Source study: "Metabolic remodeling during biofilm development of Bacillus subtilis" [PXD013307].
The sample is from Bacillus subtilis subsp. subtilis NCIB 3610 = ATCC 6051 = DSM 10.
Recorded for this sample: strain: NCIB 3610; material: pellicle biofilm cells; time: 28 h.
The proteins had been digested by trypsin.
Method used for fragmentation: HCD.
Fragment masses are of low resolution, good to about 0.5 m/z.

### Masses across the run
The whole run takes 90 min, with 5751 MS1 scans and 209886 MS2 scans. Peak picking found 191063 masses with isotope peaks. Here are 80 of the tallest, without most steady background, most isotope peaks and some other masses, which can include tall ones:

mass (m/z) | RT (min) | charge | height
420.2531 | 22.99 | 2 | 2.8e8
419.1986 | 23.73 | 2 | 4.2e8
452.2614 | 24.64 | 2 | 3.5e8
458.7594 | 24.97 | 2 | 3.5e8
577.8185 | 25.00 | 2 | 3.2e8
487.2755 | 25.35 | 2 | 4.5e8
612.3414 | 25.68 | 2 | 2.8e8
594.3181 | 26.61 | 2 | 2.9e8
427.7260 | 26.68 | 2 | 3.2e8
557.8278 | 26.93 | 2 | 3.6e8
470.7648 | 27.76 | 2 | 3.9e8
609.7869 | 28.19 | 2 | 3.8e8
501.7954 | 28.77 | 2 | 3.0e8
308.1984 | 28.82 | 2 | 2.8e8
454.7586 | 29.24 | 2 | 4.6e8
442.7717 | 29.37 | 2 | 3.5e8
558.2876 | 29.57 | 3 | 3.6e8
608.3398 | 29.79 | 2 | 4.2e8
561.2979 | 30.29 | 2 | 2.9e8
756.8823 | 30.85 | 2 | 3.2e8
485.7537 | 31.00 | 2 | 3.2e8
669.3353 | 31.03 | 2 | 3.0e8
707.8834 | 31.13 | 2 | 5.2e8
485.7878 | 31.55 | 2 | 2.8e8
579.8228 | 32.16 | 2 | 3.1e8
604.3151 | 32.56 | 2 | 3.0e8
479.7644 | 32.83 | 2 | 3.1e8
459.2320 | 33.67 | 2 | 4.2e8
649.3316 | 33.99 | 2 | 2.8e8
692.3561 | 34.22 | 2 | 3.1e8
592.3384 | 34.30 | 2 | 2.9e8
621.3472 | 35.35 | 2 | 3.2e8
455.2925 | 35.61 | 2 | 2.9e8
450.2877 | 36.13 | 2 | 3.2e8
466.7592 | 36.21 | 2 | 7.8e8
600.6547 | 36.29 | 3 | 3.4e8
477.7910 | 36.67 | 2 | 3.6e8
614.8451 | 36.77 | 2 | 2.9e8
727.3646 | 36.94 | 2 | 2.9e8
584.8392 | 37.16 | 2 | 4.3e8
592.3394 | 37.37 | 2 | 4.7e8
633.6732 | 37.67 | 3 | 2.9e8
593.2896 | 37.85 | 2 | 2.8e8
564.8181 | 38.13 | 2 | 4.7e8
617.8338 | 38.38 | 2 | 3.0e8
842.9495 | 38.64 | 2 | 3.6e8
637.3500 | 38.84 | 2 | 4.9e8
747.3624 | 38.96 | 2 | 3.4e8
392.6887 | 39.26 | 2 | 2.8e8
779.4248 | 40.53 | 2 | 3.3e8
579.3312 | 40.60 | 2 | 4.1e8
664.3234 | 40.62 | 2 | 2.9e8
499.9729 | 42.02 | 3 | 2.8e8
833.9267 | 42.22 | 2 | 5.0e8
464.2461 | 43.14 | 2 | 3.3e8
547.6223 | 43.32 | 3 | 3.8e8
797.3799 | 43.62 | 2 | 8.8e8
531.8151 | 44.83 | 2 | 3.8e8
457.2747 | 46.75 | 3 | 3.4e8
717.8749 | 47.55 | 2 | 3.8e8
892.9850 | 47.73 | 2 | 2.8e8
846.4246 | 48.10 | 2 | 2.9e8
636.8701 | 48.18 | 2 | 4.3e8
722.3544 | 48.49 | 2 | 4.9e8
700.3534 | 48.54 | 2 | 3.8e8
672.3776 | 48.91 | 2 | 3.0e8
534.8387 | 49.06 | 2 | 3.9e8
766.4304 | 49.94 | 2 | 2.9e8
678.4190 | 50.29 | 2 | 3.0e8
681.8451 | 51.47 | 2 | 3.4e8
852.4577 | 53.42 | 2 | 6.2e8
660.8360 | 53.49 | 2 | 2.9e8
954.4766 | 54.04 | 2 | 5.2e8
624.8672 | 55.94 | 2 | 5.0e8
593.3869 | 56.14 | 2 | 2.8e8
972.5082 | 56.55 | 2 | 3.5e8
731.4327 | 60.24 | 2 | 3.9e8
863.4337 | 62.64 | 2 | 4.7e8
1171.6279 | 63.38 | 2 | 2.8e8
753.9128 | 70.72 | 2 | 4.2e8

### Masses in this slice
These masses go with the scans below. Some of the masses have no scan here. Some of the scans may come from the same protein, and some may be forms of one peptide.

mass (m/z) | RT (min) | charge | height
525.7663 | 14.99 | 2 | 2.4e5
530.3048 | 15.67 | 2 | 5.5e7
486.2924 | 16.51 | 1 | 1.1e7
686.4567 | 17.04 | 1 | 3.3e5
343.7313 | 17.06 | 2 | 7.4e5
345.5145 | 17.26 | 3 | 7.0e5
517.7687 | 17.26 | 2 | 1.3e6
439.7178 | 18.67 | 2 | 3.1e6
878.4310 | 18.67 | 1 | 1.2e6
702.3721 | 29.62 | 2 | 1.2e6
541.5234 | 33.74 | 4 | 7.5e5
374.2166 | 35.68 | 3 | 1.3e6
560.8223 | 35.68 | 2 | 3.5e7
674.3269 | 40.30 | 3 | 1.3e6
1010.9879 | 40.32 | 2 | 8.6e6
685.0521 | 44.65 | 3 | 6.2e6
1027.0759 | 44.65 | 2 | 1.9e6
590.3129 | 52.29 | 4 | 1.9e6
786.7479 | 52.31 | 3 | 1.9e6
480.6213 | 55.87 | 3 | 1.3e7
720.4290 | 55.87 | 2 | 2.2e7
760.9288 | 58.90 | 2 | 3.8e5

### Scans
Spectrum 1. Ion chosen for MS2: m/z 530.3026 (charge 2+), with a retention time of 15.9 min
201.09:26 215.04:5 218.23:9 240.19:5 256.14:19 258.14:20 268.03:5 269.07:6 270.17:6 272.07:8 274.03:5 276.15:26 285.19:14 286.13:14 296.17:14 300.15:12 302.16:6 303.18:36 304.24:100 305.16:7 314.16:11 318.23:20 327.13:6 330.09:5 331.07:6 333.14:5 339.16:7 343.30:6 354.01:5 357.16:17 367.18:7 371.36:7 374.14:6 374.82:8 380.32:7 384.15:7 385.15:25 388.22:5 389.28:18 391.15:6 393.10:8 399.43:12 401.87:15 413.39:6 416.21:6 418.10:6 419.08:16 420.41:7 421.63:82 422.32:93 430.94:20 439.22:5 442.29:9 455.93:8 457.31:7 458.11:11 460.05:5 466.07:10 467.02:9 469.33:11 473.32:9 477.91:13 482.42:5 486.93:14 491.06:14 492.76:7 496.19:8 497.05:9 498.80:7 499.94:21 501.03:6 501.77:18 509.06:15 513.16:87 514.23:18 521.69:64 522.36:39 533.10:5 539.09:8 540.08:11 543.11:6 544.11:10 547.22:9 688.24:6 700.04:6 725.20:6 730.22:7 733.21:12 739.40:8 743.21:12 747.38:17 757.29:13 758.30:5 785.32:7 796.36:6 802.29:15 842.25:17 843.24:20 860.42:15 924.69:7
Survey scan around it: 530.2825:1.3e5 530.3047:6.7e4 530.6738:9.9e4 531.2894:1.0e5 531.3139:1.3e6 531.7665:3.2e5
Fragment matches: no assignments
Proposed peptide: none found

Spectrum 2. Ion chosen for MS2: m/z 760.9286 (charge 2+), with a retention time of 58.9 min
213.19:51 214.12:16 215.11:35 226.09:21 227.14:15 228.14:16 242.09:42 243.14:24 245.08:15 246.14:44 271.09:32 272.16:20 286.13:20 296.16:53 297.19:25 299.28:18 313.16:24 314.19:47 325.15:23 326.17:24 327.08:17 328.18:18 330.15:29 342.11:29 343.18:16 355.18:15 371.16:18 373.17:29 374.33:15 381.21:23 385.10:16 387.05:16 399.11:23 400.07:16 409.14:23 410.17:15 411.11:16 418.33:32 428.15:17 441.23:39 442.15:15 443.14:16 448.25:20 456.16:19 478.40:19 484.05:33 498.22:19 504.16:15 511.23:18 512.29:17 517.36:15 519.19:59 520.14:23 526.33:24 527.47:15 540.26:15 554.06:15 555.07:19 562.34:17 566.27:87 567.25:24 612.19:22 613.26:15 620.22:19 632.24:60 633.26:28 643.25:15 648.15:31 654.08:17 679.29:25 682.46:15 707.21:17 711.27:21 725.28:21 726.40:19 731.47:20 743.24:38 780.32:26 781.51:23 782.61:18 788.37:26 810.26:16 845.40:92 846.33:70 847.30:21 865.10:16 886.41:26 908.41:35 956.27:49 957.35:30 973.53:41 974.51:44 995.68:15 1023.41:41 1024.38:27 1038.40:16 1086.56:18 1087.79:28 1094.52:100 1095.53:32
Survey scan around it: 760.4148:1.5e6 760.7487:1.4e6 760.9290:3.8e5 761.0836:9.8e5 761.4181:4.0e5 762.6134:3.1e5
Fragment matches: y4 566.27; y5 679.29; y6 780.32; y7 908.41; y8 1023.41; y9 1094.52; b2 213.19; b3 314.19; b5 498.22; b3-H2O 296.16; a3 286.13; y4 iso1 567.25; y8 iso1 1024.38; y9 iso1 1095.53
Proposed peptide: VLTIADQTLPFFR
ID confidence: secure, 99%

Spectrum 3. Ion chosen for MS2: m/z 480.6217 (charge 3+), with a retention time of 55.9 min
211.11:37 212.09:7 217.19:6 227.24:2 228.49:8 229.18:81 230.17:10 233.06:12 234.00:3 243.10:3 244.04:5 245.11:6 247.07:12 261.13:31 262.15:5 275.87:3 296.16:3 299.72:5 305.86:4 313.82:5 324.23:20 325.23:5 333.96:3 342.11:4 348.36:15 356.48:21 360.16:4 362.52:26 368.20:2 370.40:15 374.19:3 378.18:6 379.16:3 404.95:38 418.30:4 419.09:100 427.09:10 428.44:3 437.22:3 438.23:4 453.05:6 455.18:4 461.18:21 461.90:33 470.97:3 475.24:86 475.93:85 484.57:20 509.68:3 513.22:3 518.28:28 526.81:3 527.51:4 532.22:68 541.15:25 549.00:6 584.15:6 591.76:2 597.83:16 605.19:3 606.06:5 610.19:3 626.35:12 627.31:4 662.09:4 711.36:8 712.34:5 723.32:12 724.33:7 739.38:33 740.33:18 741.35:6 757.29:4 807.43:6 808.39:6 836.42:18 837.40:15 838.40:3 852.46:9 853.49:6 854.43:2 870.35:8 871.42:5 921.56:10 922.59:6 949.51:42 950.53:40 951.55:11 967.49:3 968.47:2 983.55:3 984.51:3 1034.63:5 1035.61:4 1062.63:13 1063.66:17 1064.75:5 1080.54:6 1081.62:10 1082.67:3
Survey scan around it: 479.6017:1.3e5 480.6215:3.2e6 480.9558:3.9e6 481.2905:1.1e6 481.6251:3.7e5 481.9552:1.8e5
Fragment matches: y2 247.07; y3 378.18; b4 513.22; b5 626.35; b6 739.38; b6++ 370.40; b7 836.42; b7++ 419.09; b8 949.51; b8++ 475.24; b9 1062.63; b9++ 532.22; b10++ 597.83; b5 iso1 627.31; b6 iso1 740.33
Proposed peptide: RKPMIIPIIMEV
ID confidence: secure, 99%

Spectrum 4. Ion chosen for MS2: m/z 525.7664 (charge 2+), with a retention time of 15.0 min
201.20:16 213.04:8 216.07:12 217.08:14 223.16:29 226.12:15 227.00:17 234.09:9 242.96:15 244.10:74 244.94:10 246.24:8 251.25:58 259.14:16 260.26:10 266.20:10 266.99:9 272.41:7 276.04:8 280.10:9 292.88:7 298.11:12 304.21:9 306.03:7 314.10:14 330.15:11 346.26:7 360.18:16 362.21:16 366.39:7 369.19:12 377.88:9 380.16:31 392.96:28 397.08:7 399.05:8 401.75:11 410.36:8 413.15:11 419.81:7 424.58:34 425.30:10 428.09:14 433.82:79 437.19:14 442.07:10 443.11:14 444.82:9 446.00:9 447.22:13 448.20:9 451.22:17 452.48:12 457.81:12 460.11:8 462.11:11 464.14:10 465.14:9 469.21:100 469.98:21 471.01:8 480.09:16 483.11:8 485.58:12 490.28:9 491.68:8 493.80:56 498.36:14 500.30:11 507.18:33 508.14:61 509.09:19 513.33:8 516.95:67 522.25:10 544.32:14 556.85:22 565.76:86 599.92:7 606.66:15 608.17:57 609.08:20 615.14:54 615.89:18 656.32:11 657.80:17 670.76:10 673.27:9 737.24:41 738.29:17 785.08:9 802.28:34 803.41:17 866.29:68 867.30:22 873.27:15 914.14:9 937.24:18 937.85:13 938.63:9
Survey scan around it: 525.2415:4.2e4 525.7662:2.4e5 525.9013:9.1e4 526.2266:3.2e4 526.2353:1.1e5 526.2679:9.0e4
Fragment matches: y4 507.18; y5 608.17; y6 737.24; y6++ 369.19; y7 866.29; y7++ 433.82; y8 937.24; y8++ 469.21; b3 314.10; b4 443.11; prec-H2O++ 516.95; y5 iso1 609.08; y6 iso1 738.29; y7 iso1 867.30
Proposed peptide: IAEETGM(ox)KR
ID confidence: secure, 98%

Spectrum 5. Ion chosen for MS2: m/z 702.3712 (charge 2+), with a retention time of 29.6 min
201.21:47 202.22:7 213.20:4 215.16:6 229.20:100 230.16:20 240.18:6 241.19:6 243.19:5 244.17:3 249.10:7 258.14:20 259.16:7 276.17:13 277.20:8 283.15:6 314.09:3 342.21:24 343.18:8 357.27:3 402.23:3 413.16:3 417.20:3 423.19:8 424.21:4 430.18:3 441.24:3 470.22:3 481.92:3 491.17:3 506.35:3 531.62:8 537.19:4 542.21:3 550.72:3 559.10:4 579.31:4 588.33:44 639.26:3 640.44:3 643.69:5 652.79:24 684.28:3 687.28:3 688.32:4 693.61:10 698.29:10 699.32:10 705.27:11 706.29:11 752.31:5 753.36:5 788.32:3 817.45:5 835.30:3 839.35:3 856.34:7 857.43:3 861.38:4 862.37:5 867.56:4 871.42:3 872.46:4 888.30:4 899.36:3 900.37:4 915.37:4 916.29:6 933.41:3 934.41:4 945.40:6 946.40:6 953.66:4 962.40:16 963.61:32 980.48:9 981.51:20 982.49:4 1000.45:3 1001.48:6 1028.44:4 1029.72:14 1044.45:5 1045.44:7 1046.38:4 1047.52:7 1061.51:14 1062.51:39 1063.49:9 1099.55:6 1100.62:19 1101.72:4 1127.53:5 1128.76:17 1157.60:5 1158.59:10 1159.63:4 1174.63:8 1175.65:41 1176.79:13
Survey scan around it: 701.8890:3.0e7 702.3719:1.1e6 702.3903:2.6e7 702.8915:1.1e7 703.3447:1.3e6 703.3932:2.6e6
Fragment matches: y2 244.17; y5 705.27; y8 963.61; y9 1062.51; y10 1175.65; y10++ 588.33; b2 229.20; b3 342.21; b4 441.24; y5-NH3 688.32; y10-H2O 1157.60; y10-NH3 1158.59; b4-H2O 423.19; a2 201.21; prec-H2O++ 693.61; y9 iso1 1063.49; y10-NH3 iso1 1159.63; y10 iso1 1176.79
Proposed peptide: IDIVSNGQWFPK
ID confidence: outside chance, 30%

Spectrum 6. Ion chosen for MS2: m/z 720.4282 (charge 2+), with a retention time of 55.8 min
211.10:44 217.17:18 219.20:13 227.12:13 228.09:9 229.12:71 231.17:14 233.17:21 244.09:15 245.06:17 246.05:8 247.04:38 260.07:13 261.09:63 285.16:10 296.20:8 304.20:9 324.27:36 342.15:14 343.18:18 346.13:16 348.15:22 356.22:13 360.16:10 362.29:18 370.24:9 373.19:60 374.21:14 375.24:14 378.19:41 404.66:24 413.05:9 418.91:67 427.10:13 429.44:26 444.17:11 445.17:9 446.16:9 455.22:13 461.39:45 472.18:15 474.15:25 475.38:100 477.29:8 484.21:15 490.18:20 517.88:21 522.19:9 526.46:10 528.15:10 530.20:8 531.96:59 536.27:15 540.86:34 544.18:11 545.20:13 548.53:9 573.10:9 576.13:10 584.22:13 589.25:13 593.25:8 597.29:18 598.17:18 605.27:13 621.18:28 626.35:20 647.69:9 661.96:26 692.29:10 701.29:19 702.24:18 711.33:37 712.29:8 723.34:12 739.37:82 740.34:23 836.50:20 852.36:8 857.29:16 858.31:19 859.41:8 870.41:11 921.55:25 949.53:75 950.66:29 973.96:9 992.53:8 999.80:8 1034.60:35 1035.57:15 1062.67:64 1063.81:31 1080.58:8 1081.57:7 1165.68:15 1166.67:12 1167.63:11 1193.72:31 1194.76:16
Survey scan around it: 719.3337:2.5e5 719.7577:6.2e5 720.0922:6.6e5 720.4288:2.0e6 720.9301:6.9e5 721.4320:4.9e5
The same neutral mass as scan 3, at another charge and at about the same time. Recurring here: scan 3's b7, b7++, b8, b8++, b9, b9++, y2 and y3.
Fragment matches: y2 247.04; y3 378.19; y6 701.29; b2 285.16; b5 626.35; b6 739.37; b7 836.50; b7++ 418.91; b8 949.53; b8++ 475.38; b9 1062.67; b9++ 531.96; b10 1193.72; y2-H2O 229.12; y3-H2O 360.16; prec-H2O++ 711.33; b6 iso1 740.34; b8 iso1 950.66; b9 iso1 1063.81; b10 iso1 1194.76
Proposed peptide: RKPMIIPIIMEV
ID confidence: secure, 99%

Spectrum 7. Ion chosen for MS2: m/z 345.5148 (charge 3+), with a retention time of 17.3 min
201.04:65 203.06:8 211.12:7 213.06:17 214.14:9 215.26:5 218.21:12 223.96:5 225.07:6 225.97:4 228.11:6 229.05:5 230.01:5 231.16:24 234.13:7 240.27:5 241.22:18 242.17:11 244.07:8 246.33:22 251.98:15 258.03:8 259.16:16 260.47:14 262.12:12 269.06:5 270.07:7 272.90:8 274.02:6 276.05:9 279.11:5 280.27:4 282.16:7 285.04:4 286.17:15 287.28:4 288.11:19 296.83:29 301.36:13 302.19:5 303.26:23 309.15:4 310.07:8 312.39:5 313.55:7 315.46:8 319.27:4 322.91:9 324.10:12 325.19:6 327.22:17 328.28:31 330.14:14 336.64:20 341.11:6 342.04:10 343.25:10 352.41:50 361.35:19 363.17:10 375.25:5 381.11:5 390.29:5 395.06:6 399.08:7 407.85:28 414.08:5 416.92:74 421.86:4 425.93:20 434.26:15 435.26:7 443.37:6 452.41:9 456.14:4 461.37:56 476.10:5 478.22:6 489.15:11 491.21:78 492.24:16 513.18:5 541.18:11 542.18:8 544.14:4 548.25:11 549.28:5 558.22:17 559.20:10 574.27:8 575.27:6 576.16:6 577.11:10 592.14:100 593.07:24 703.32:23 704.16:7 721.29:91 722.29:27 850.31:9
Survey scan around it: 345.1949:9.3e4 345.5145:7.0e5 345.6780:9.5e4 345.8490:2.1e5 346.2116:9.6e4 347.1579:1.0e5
Compared with scan 4, the neutral mass is about 16.00 Da lighter. Shifted by that mass, divided by the ion's charge: scan 4's y4 to 491.21, y5 to 592.14, y6 to 721.29, y6++ to 361.35, y7 to 850.31.
Fragment matches: y2 303.26; y3 434.26; y4 491.21; y4++ 246.33; y5 592.14; y5++ 296.83; y6 721.29; y6++ 361.35; y7 850.31; y7++ 425.93; y8++ 461.37; b5 544.14; b5++ 272.90; b6++ 301.36; a3 or y2-NH3 286.17; y4 iso1 492.24; y5 iso1 593.07; y6 iso1 722.29
Proposed peptide: IAEETGMKR
ID confidence: secure, 99%

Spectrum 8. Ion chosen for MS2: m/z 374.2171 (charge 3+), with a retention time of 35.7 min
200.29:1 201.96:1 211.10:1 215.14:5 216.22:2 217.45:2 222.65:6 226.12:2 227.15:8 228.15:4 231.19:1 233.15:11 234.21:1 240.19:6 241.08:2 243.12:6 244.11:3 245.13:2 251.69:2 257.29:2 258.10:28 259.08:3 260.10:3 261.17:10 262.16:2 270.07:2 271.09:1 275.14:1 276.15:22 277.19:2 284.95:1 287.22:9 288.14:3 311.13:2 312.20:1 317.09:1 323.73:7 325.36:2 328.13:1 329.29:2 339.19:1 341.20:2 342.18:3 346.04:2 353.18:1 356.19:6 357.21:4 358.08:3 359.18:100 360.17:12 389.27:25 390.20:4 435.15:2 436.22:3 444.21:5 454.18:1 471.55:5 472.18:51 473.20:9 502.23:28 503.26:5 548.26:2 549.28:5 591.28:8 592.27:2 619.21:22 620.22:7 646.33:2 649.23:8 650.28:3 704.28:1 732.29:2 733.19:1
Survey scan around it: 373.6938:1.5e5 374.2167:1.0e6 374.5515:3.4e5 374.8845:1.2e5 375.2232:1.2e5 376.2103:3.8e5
Fragment matches: y2 276.15; y3 389.27; y4 502.23; y5 649.23; b3 359.18; b4 472.18; b5 619.21; b6 732.29; y2-H2O 258.10; b2-NH3 227.15; b3 iso1 360.17; y3 iso1 390.20; b4 iso1 473.20; y4 iso1 503.26; b5 iso1 620.22; y5 iso1 650.28; b6 iso1 733.19
Proposed peptide: RSDIFLIEK
ID confidence: secure, 99%

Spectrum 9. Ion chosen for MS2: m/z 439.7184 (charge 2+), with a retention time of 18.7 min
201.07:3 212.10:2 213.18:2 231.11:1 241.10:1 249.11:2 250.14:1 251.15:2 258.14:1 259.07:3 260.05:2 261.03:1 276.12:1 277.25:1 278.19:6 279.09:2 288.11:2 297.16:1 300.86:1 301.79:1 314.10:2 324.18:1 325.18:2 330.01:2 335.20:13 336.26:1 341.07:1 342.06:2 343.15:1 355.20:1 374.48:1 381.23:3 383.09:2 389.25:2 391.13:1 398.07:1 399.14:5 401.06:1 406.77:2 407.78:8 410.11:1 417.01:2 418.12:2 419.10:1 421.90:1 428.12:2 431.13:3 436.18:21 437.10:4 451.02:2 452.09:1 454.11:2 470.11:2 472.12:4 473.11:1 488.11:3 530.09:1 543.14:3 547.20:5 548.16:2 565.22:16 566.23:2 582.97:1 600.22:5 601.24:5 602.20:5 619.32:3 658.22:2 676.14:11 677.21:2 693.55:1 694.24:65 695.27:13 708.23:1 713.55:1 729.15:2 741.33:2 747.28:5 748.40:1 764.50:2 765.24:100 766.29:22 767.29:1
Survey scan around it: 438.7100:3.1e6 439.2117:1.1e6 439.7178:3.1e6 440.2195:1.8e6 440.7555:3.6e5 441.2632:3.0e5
Relative to scan 7, this peptide measures about 156.10 Da lighter. Shifted by that mass: that scan's y3 to 278.19 (y2 here), y4 to 335.20 (y3 here), y5 to 436.18 (y4 here), y6 to 565.22 (y5 here), y7 to 694.24 (y6 here).
Fragment matches: y2 278.19; y3 335.20; y4 436.18; y5 565.22; y6 694.24; y7 765.24; y7++ 383.09; b3 314.10; b6 601.24; y5-H2O 547.20; y7-H2O 747.28; y4 iso1 437.10; y5 iso1 566.23; y6 iso1 695.27; y7-H2O iso1 748.40; y7 iso1 766.29
Proposed peptide: IAEETGMK
ID confidence: secure, 99%

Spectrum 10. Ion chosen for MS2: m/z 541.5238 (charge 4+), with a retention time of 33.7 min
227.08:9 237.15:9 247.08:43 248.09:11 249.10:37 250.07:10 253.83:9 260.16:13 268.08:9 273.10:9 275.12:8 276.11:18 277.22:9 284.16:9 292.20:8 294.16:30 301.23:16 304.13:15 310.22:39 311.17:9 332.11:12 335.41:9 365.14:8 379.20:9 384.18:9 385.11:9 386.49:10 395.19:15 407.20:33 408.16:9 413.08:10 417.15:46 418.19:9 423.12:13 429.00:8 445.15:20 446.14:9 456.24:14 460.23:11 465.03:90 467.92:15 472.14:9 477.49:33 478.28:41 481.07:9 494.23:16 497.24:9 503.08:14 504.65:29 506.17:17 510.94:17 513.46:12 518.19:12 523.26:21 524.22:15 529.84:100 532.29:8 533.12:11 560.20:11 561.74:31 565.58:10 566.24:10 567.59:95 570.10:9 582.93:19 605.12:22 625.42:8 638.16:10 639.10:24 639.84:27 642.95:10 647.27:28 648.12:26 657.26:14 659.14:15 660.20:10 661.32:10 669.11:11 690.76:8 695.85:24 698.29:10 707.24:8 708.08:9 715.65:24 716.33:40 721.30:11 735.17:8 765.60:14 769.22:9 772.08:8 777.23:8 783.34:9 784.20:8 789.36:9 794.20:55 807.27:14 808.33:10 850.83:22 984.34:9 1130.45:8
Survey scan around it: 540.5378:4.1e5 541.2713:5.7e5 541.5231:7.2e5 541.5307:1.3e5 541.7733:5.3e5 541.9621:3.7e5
Fragment matches: no assignments
Proposed peptide: unassigned

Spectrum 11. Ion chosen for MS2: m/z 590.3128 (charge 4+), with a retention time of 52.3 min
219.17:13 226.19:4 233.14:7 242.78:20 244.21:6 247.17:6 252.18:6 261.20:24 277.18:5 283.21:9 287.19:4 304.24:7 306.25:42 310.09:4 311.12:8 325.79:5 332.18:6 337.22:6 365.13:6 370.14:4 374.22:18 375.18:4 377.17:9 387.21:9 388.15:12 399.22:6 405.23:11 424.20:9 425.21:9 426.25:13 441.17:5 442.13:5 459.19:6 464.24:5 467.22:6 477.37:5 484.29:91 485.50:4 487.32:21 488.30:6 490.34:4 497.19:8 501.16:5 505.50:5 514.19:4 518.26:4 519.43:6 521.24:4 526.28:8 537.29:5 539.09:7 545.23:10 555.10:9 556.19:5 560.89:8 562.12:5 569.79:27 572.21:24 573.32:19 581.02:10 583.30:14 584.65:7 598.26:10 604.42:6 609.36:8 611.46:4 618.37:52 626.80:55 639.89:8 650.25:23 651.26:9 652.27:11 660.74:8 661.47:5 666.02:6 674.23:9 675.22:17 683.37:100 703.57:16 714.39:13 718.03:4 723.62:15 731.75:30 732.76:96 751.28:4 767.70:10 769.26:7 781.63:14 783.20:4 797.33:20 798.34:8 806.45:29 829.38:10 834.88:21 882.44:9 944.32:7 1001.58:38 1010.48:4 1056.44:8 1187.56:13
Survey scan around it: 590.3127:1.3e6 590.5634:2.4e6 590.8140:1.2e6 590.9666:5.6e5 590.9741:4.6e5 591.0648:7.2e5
Fragment matches: y2 261.20; y3 374.22; y4 487.32; y5 650.25; y6 797.33; y6++ 399.22; y9 1010.48; b3 332.18; b6 683.37; b11++ 618.37; b13++ 703.57; b14++ 731.75; b15++ 781.63; b11-H2O++ 609.36; a3 304.24; y3 iso1 375.18; y4 iso1 488.30; y5 iso1 651.26; y6 iso1 798.34
Proposed peptide: AIFLTHGHDENIGGVFYLLNK
ID confidence: secure, 99%

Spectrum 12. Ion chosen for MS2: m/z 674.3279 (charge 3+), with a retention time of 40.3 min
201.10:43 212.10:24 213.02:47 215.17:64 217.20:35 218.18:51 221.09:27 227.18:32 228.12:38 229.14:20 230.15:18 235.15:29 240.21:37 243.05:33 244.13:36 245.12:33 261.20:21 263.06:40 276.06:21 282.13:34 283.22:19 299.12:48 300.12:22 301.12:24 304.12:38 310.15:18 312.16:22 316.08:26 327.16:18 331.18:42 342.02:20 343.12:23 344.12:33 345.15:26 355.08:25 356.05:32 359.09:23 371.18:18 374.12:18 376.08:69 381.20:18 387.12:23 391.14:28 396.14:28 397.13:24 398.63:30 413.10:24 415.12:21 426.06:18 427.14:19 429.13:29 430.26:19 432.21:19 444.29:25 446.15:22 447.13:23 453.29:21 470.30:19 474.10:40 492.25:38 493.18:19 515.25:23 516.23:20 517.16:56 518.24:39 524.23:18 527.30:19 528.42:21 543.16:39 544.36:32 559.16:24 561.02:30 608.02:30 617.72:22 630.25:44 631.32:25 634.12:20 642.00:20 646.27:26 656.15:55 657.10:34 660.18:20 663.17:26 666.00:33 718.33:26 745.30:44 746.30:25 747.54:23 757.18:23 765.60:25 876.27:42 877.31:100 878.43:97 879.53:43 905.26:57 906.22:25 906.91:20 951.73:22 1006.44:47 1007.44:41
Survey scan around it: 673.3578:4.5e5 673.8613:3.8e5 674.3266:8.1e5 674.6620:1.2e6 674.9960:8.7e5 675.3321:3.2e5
Fragment matches: y2 218.18; y3 331.18; y5 517.16; y6 630.25; y7 745.30; y8 905.26; y9 1006.44; y14++ 765.60; b2 263.06; b3 391.14; b4 492.25; b6 660.18; b3-NH3 374.12; a2 235.15; y7 iso1 746.30; y8 iso1 906.22
Proposed peptide: FDQTPALNQTC(cam)DIGEIAK
ID confidence: secure, 99%

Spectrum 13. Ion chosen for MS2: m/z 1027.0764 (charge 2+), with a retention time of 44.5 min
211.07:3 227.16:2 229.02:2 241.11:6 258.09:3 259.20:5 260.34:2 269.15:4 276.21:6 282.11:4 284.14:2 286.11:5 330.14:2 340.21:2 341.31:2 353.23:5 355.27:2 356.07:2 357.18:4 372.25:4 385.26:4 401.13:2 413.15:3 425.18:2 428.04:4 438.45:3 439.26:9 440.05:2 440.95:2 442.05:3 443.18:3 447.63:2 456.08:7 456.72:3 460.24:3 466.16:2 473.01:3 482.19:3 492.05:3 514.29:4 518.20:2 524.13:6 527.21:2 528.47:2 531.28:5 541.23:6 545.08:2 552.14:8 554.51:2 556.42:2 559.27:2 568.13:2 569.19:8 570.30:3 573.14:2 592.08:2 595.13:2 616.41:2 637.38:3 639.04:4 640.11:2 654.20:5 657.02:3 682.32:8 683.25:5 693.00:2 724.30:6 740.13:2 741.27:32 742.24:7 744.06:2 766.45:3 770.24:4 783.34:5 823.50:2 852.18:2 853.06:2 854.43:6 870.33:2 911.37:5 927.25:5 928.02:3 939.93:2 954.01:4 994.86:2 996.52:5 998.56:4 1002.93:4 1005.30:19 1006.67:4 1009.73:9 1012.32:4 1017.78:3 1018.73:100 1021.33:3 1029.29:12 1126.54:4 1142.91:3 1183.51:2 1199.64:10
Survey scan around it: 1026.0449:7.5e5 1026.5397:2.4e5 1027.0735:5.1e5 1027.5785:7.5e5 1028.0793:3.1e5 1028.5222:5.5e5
Fragment matches: y4 460.24; y5 531.28; y7 741.27; y8 870.33; y12 1199.64; b2 286.11; b4 456.08; b5 569.19; b6 682.32; b7 783.34; b8 854.43; b9 911.37; b10 998.56; b11 1126.54; b12 1183.51; y4-NH3 443.18; y7-NH3 724.30; b2-NH3 269.15; b4-NH3 439.26; b5-NH3 552.14; b7-NH3 766.45; a3 357.18; a5 541.23; b5 iso1 570.30; b6 iso1 683.25; y7 iso1 742.24
Proposed peptide: REVAIITAGSQGEPLAALTR
ID confidence: secure, 99%

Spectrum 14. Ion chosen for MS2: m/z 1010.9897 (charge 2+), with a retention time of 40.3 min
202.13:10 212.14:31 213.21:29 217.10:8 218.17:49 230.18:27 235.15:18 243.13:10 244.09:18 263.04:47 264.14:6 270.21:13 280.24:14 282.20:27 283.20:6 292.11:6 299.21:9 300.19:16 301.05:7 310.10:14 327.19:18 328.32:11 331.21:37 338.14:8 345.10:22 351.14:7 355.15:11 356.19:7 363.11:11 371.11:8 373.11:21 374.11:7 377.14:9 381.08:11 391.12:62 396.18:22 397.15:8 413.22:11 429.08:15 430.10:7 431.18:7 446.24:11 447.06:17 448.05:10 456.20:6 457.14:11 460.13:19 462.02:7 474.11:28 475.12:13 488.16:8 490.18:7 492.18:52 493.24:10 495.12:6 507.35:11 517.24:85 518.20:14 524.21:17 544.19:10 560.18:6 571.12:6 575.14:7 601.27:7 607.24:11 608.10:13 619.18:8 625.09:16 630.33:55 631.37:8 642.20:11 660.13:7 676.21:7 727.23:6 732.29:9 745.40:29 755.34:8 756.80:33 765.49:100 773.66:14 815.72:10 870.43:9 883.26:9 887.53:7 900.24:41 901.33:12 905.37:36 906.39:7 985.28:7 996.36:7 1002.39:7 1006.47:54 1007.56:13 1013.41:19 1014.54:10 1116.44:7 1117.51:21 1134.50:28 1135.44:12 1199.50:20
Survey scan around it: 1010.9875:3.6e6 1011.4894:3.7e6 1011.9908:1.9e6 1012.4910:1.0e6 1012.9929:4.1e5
Same neutral mass as scan 12, in a different charge state and at about the same time. Shared peaks include scan 12's y2, y3, y5, y6, y7, y8, y9 and y14++.
Fragment matches: y2 218.17; y3 331.21; y4 460.13; y5 517.24; y6 630.33; y7 745.40; y8 905.37; y9 1006.47; y10 1134.50; y14++ 765.49; b2 263.04; b3 391.12; b4 492.18; b6 660.13; y10-NH3 1117.51; b3-H2O 373.11; b4-H2O 474.11; b5-H2O 571.12; b6-H2O 642.20; b7-H2O 755.34; b8-NH3 870.43; a2 235.15; a3 363.11; b4 iso1 493.24; y5 iso1 518.20; y6 iso1 631.37; y8 iso1 906.39; y9 iso1 1007.56; y10 iso1 1135.44
Proposed peptide: FDQTPALNQTC(cam)DIGEIAK
ID confidence: secure, 99%

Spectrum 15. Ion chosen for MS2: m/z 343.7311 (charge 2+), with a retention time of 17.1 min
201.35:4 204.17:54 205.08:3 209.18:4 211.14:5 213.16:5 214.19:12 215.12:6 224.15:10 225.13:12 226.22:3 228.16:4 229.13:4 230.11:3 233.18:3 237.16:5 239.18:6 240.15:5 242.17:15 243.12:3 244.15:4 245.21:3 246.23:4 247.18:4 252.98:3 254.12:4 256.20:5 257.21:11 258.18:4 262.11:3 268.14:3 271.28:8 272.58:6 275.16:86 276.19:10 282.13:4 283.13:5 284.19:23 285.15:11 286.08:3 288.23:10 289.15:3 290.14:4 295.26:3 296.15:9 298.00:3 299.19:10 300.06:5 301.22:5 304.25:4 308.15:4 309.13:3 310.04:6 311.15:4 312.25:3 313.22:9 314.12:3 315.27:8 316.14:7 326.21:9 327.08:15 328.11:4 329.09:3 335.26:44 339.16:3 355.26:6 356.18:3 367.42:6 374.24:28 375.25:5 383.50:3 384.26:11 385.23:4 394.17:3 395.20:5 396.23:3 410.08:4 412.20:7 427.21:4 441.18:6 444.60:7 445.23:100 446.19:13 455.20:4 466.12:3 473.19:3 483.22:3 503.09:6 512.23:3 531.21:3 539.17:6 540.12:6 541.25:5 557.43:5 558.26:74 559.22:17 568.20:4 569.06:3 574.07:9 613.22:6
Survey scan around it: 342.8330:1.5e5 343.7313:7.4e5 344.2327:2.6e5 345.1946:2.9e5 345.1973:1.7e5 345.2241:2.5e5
Fragment matches: y2 204.17; y3 275.16; y4 374.24; y5 445.23; y6 558.26; b2 242.17; b3 313.22; y3-H2O 257.21; b2-H2O 224.15; b2-NH3 225.13; b3-NH3 296.15; a2 214.19; a4 384.26; y4 iso1 375.25; y5 iso1 446.19; y6 iso1 559.22
Proposed peptide: KIAVAGK
ID confidence: secure, 99%

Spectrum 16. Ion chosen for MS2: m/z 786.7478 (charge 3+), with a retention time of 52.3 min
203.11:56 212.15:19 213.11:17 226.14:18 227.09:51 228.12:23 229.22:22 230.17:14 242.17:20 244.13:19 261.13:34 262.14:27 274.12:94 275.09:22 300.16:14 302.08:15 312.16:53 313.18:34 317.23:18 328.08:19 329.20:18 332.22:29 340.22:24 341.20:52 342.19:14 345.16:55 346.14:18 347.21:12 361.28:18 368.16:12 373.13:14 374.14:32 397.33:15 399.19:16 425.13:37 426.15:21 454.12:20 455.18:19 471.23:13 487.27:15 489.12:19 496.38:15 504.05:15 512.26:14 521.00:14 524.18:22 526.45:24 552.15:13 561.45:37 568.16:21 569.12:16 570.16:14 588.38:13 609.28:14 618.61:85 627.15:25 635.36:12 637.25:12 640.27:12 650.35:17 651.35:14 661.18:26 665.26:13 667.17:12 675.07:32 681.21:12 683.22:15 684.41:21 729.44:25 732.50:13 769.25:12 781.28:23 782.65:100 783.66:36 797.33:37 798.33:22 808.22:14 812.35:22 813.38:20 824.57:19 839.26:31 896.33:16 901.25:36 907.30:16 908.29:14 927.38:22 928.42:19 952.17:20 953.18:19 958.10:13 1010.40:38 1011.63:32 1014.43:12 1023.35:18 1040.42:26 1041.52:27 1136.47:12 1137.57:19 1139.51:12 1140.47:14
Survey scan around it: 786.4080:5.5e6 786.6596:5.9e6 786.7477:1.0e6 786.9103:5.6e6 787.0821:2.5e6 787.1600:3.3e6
Same neutral mass as scan 11, at another charge and at about the same time. Shared peaks include scan 11's b6, b11++, y2, y3, y4, y5, y6 and y9.
Fragment matches: y2 261.13; y3 374.14; y4 487.27; y5 650.35; y6 797.33; y7 896.33; y9 1010.40; b3 332.22; b6 683.22; b10++ 561.45; b11++ 618.61; b12++ 675.07; b6-H2O 665.26; y6 iso1 798.33
Proposed peptide: AIFLTHGHDENIGGVFYLLNK
ID confidence: secure, 99%

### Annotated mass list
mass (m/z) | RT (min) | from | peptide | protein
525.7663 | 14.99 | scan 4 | IAEETGM(ox)KR | rnjB
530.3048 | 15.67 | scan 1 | unlabelled | -
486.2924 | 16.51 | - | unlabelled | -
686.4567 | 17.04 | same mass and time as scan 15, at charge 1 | KIAVAGK | rnjB
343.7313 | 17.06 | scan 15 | KIAVAGK | rnjB
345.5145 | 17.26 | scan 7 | IAEETGMKR | rnjB
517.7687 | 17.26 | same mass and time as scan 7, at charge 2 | IAEETGMKR | rnjB
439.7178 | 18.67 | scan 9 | IAEETGMK | rnjB
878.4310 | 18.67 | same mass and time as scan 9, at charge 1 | IAEETGMK | rnjB
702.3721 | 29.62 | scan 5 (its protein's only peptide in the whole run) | IDIVSNGQWFPK (only a guess) | Phage scaffolding protein (A0AC61YXA5), if the peptide is right (rests on one peptide)
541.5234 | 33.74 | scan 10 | unlabelled | -
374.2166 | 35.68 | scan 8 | RSDIFLIEK | rnjB
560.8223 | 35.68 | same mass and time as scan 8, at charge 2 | RSDIFLIEK | rnjB
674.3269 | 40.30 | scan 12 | FDQTPALNQTC(cam)DIGEIAK | rnjB
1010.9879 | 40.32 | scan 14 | FDQTPALNQTC(cam)DIGEIAK | rnjB
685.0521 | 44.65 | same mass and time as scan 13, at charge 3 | REVAIITAGSQGEPLAALTR | rnjB
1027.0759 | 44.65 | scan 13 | REVAIITAGSQGEPLAALTR | rnjB
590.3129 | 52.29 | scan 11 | AIFLTHGHDENIGGVFYLLNK | rnjB
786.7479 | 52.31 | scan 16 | AIFLTHGHDENIGGVFYLLNK | rnjB
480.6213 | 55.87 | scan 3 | RKPMIIPIIMEV | rnjB
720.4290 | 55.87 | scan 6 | RKPMIIPIIMEV | rnjB
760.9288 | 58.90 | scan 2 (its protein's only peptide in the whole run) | VLTIADQTLPFFR | lytS (rests on one peptide)

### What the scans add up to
- Scans 3, 4, 6, 7, 8, 9, 11, 12, 13, 14, 15 and 16: 8 peptides of Ribonuclease J2 (rnjB, O31760). These scans cover residues 69-89, 167-184, 252-258, 292-311, 402-418 and 544-555 of its 555 residues.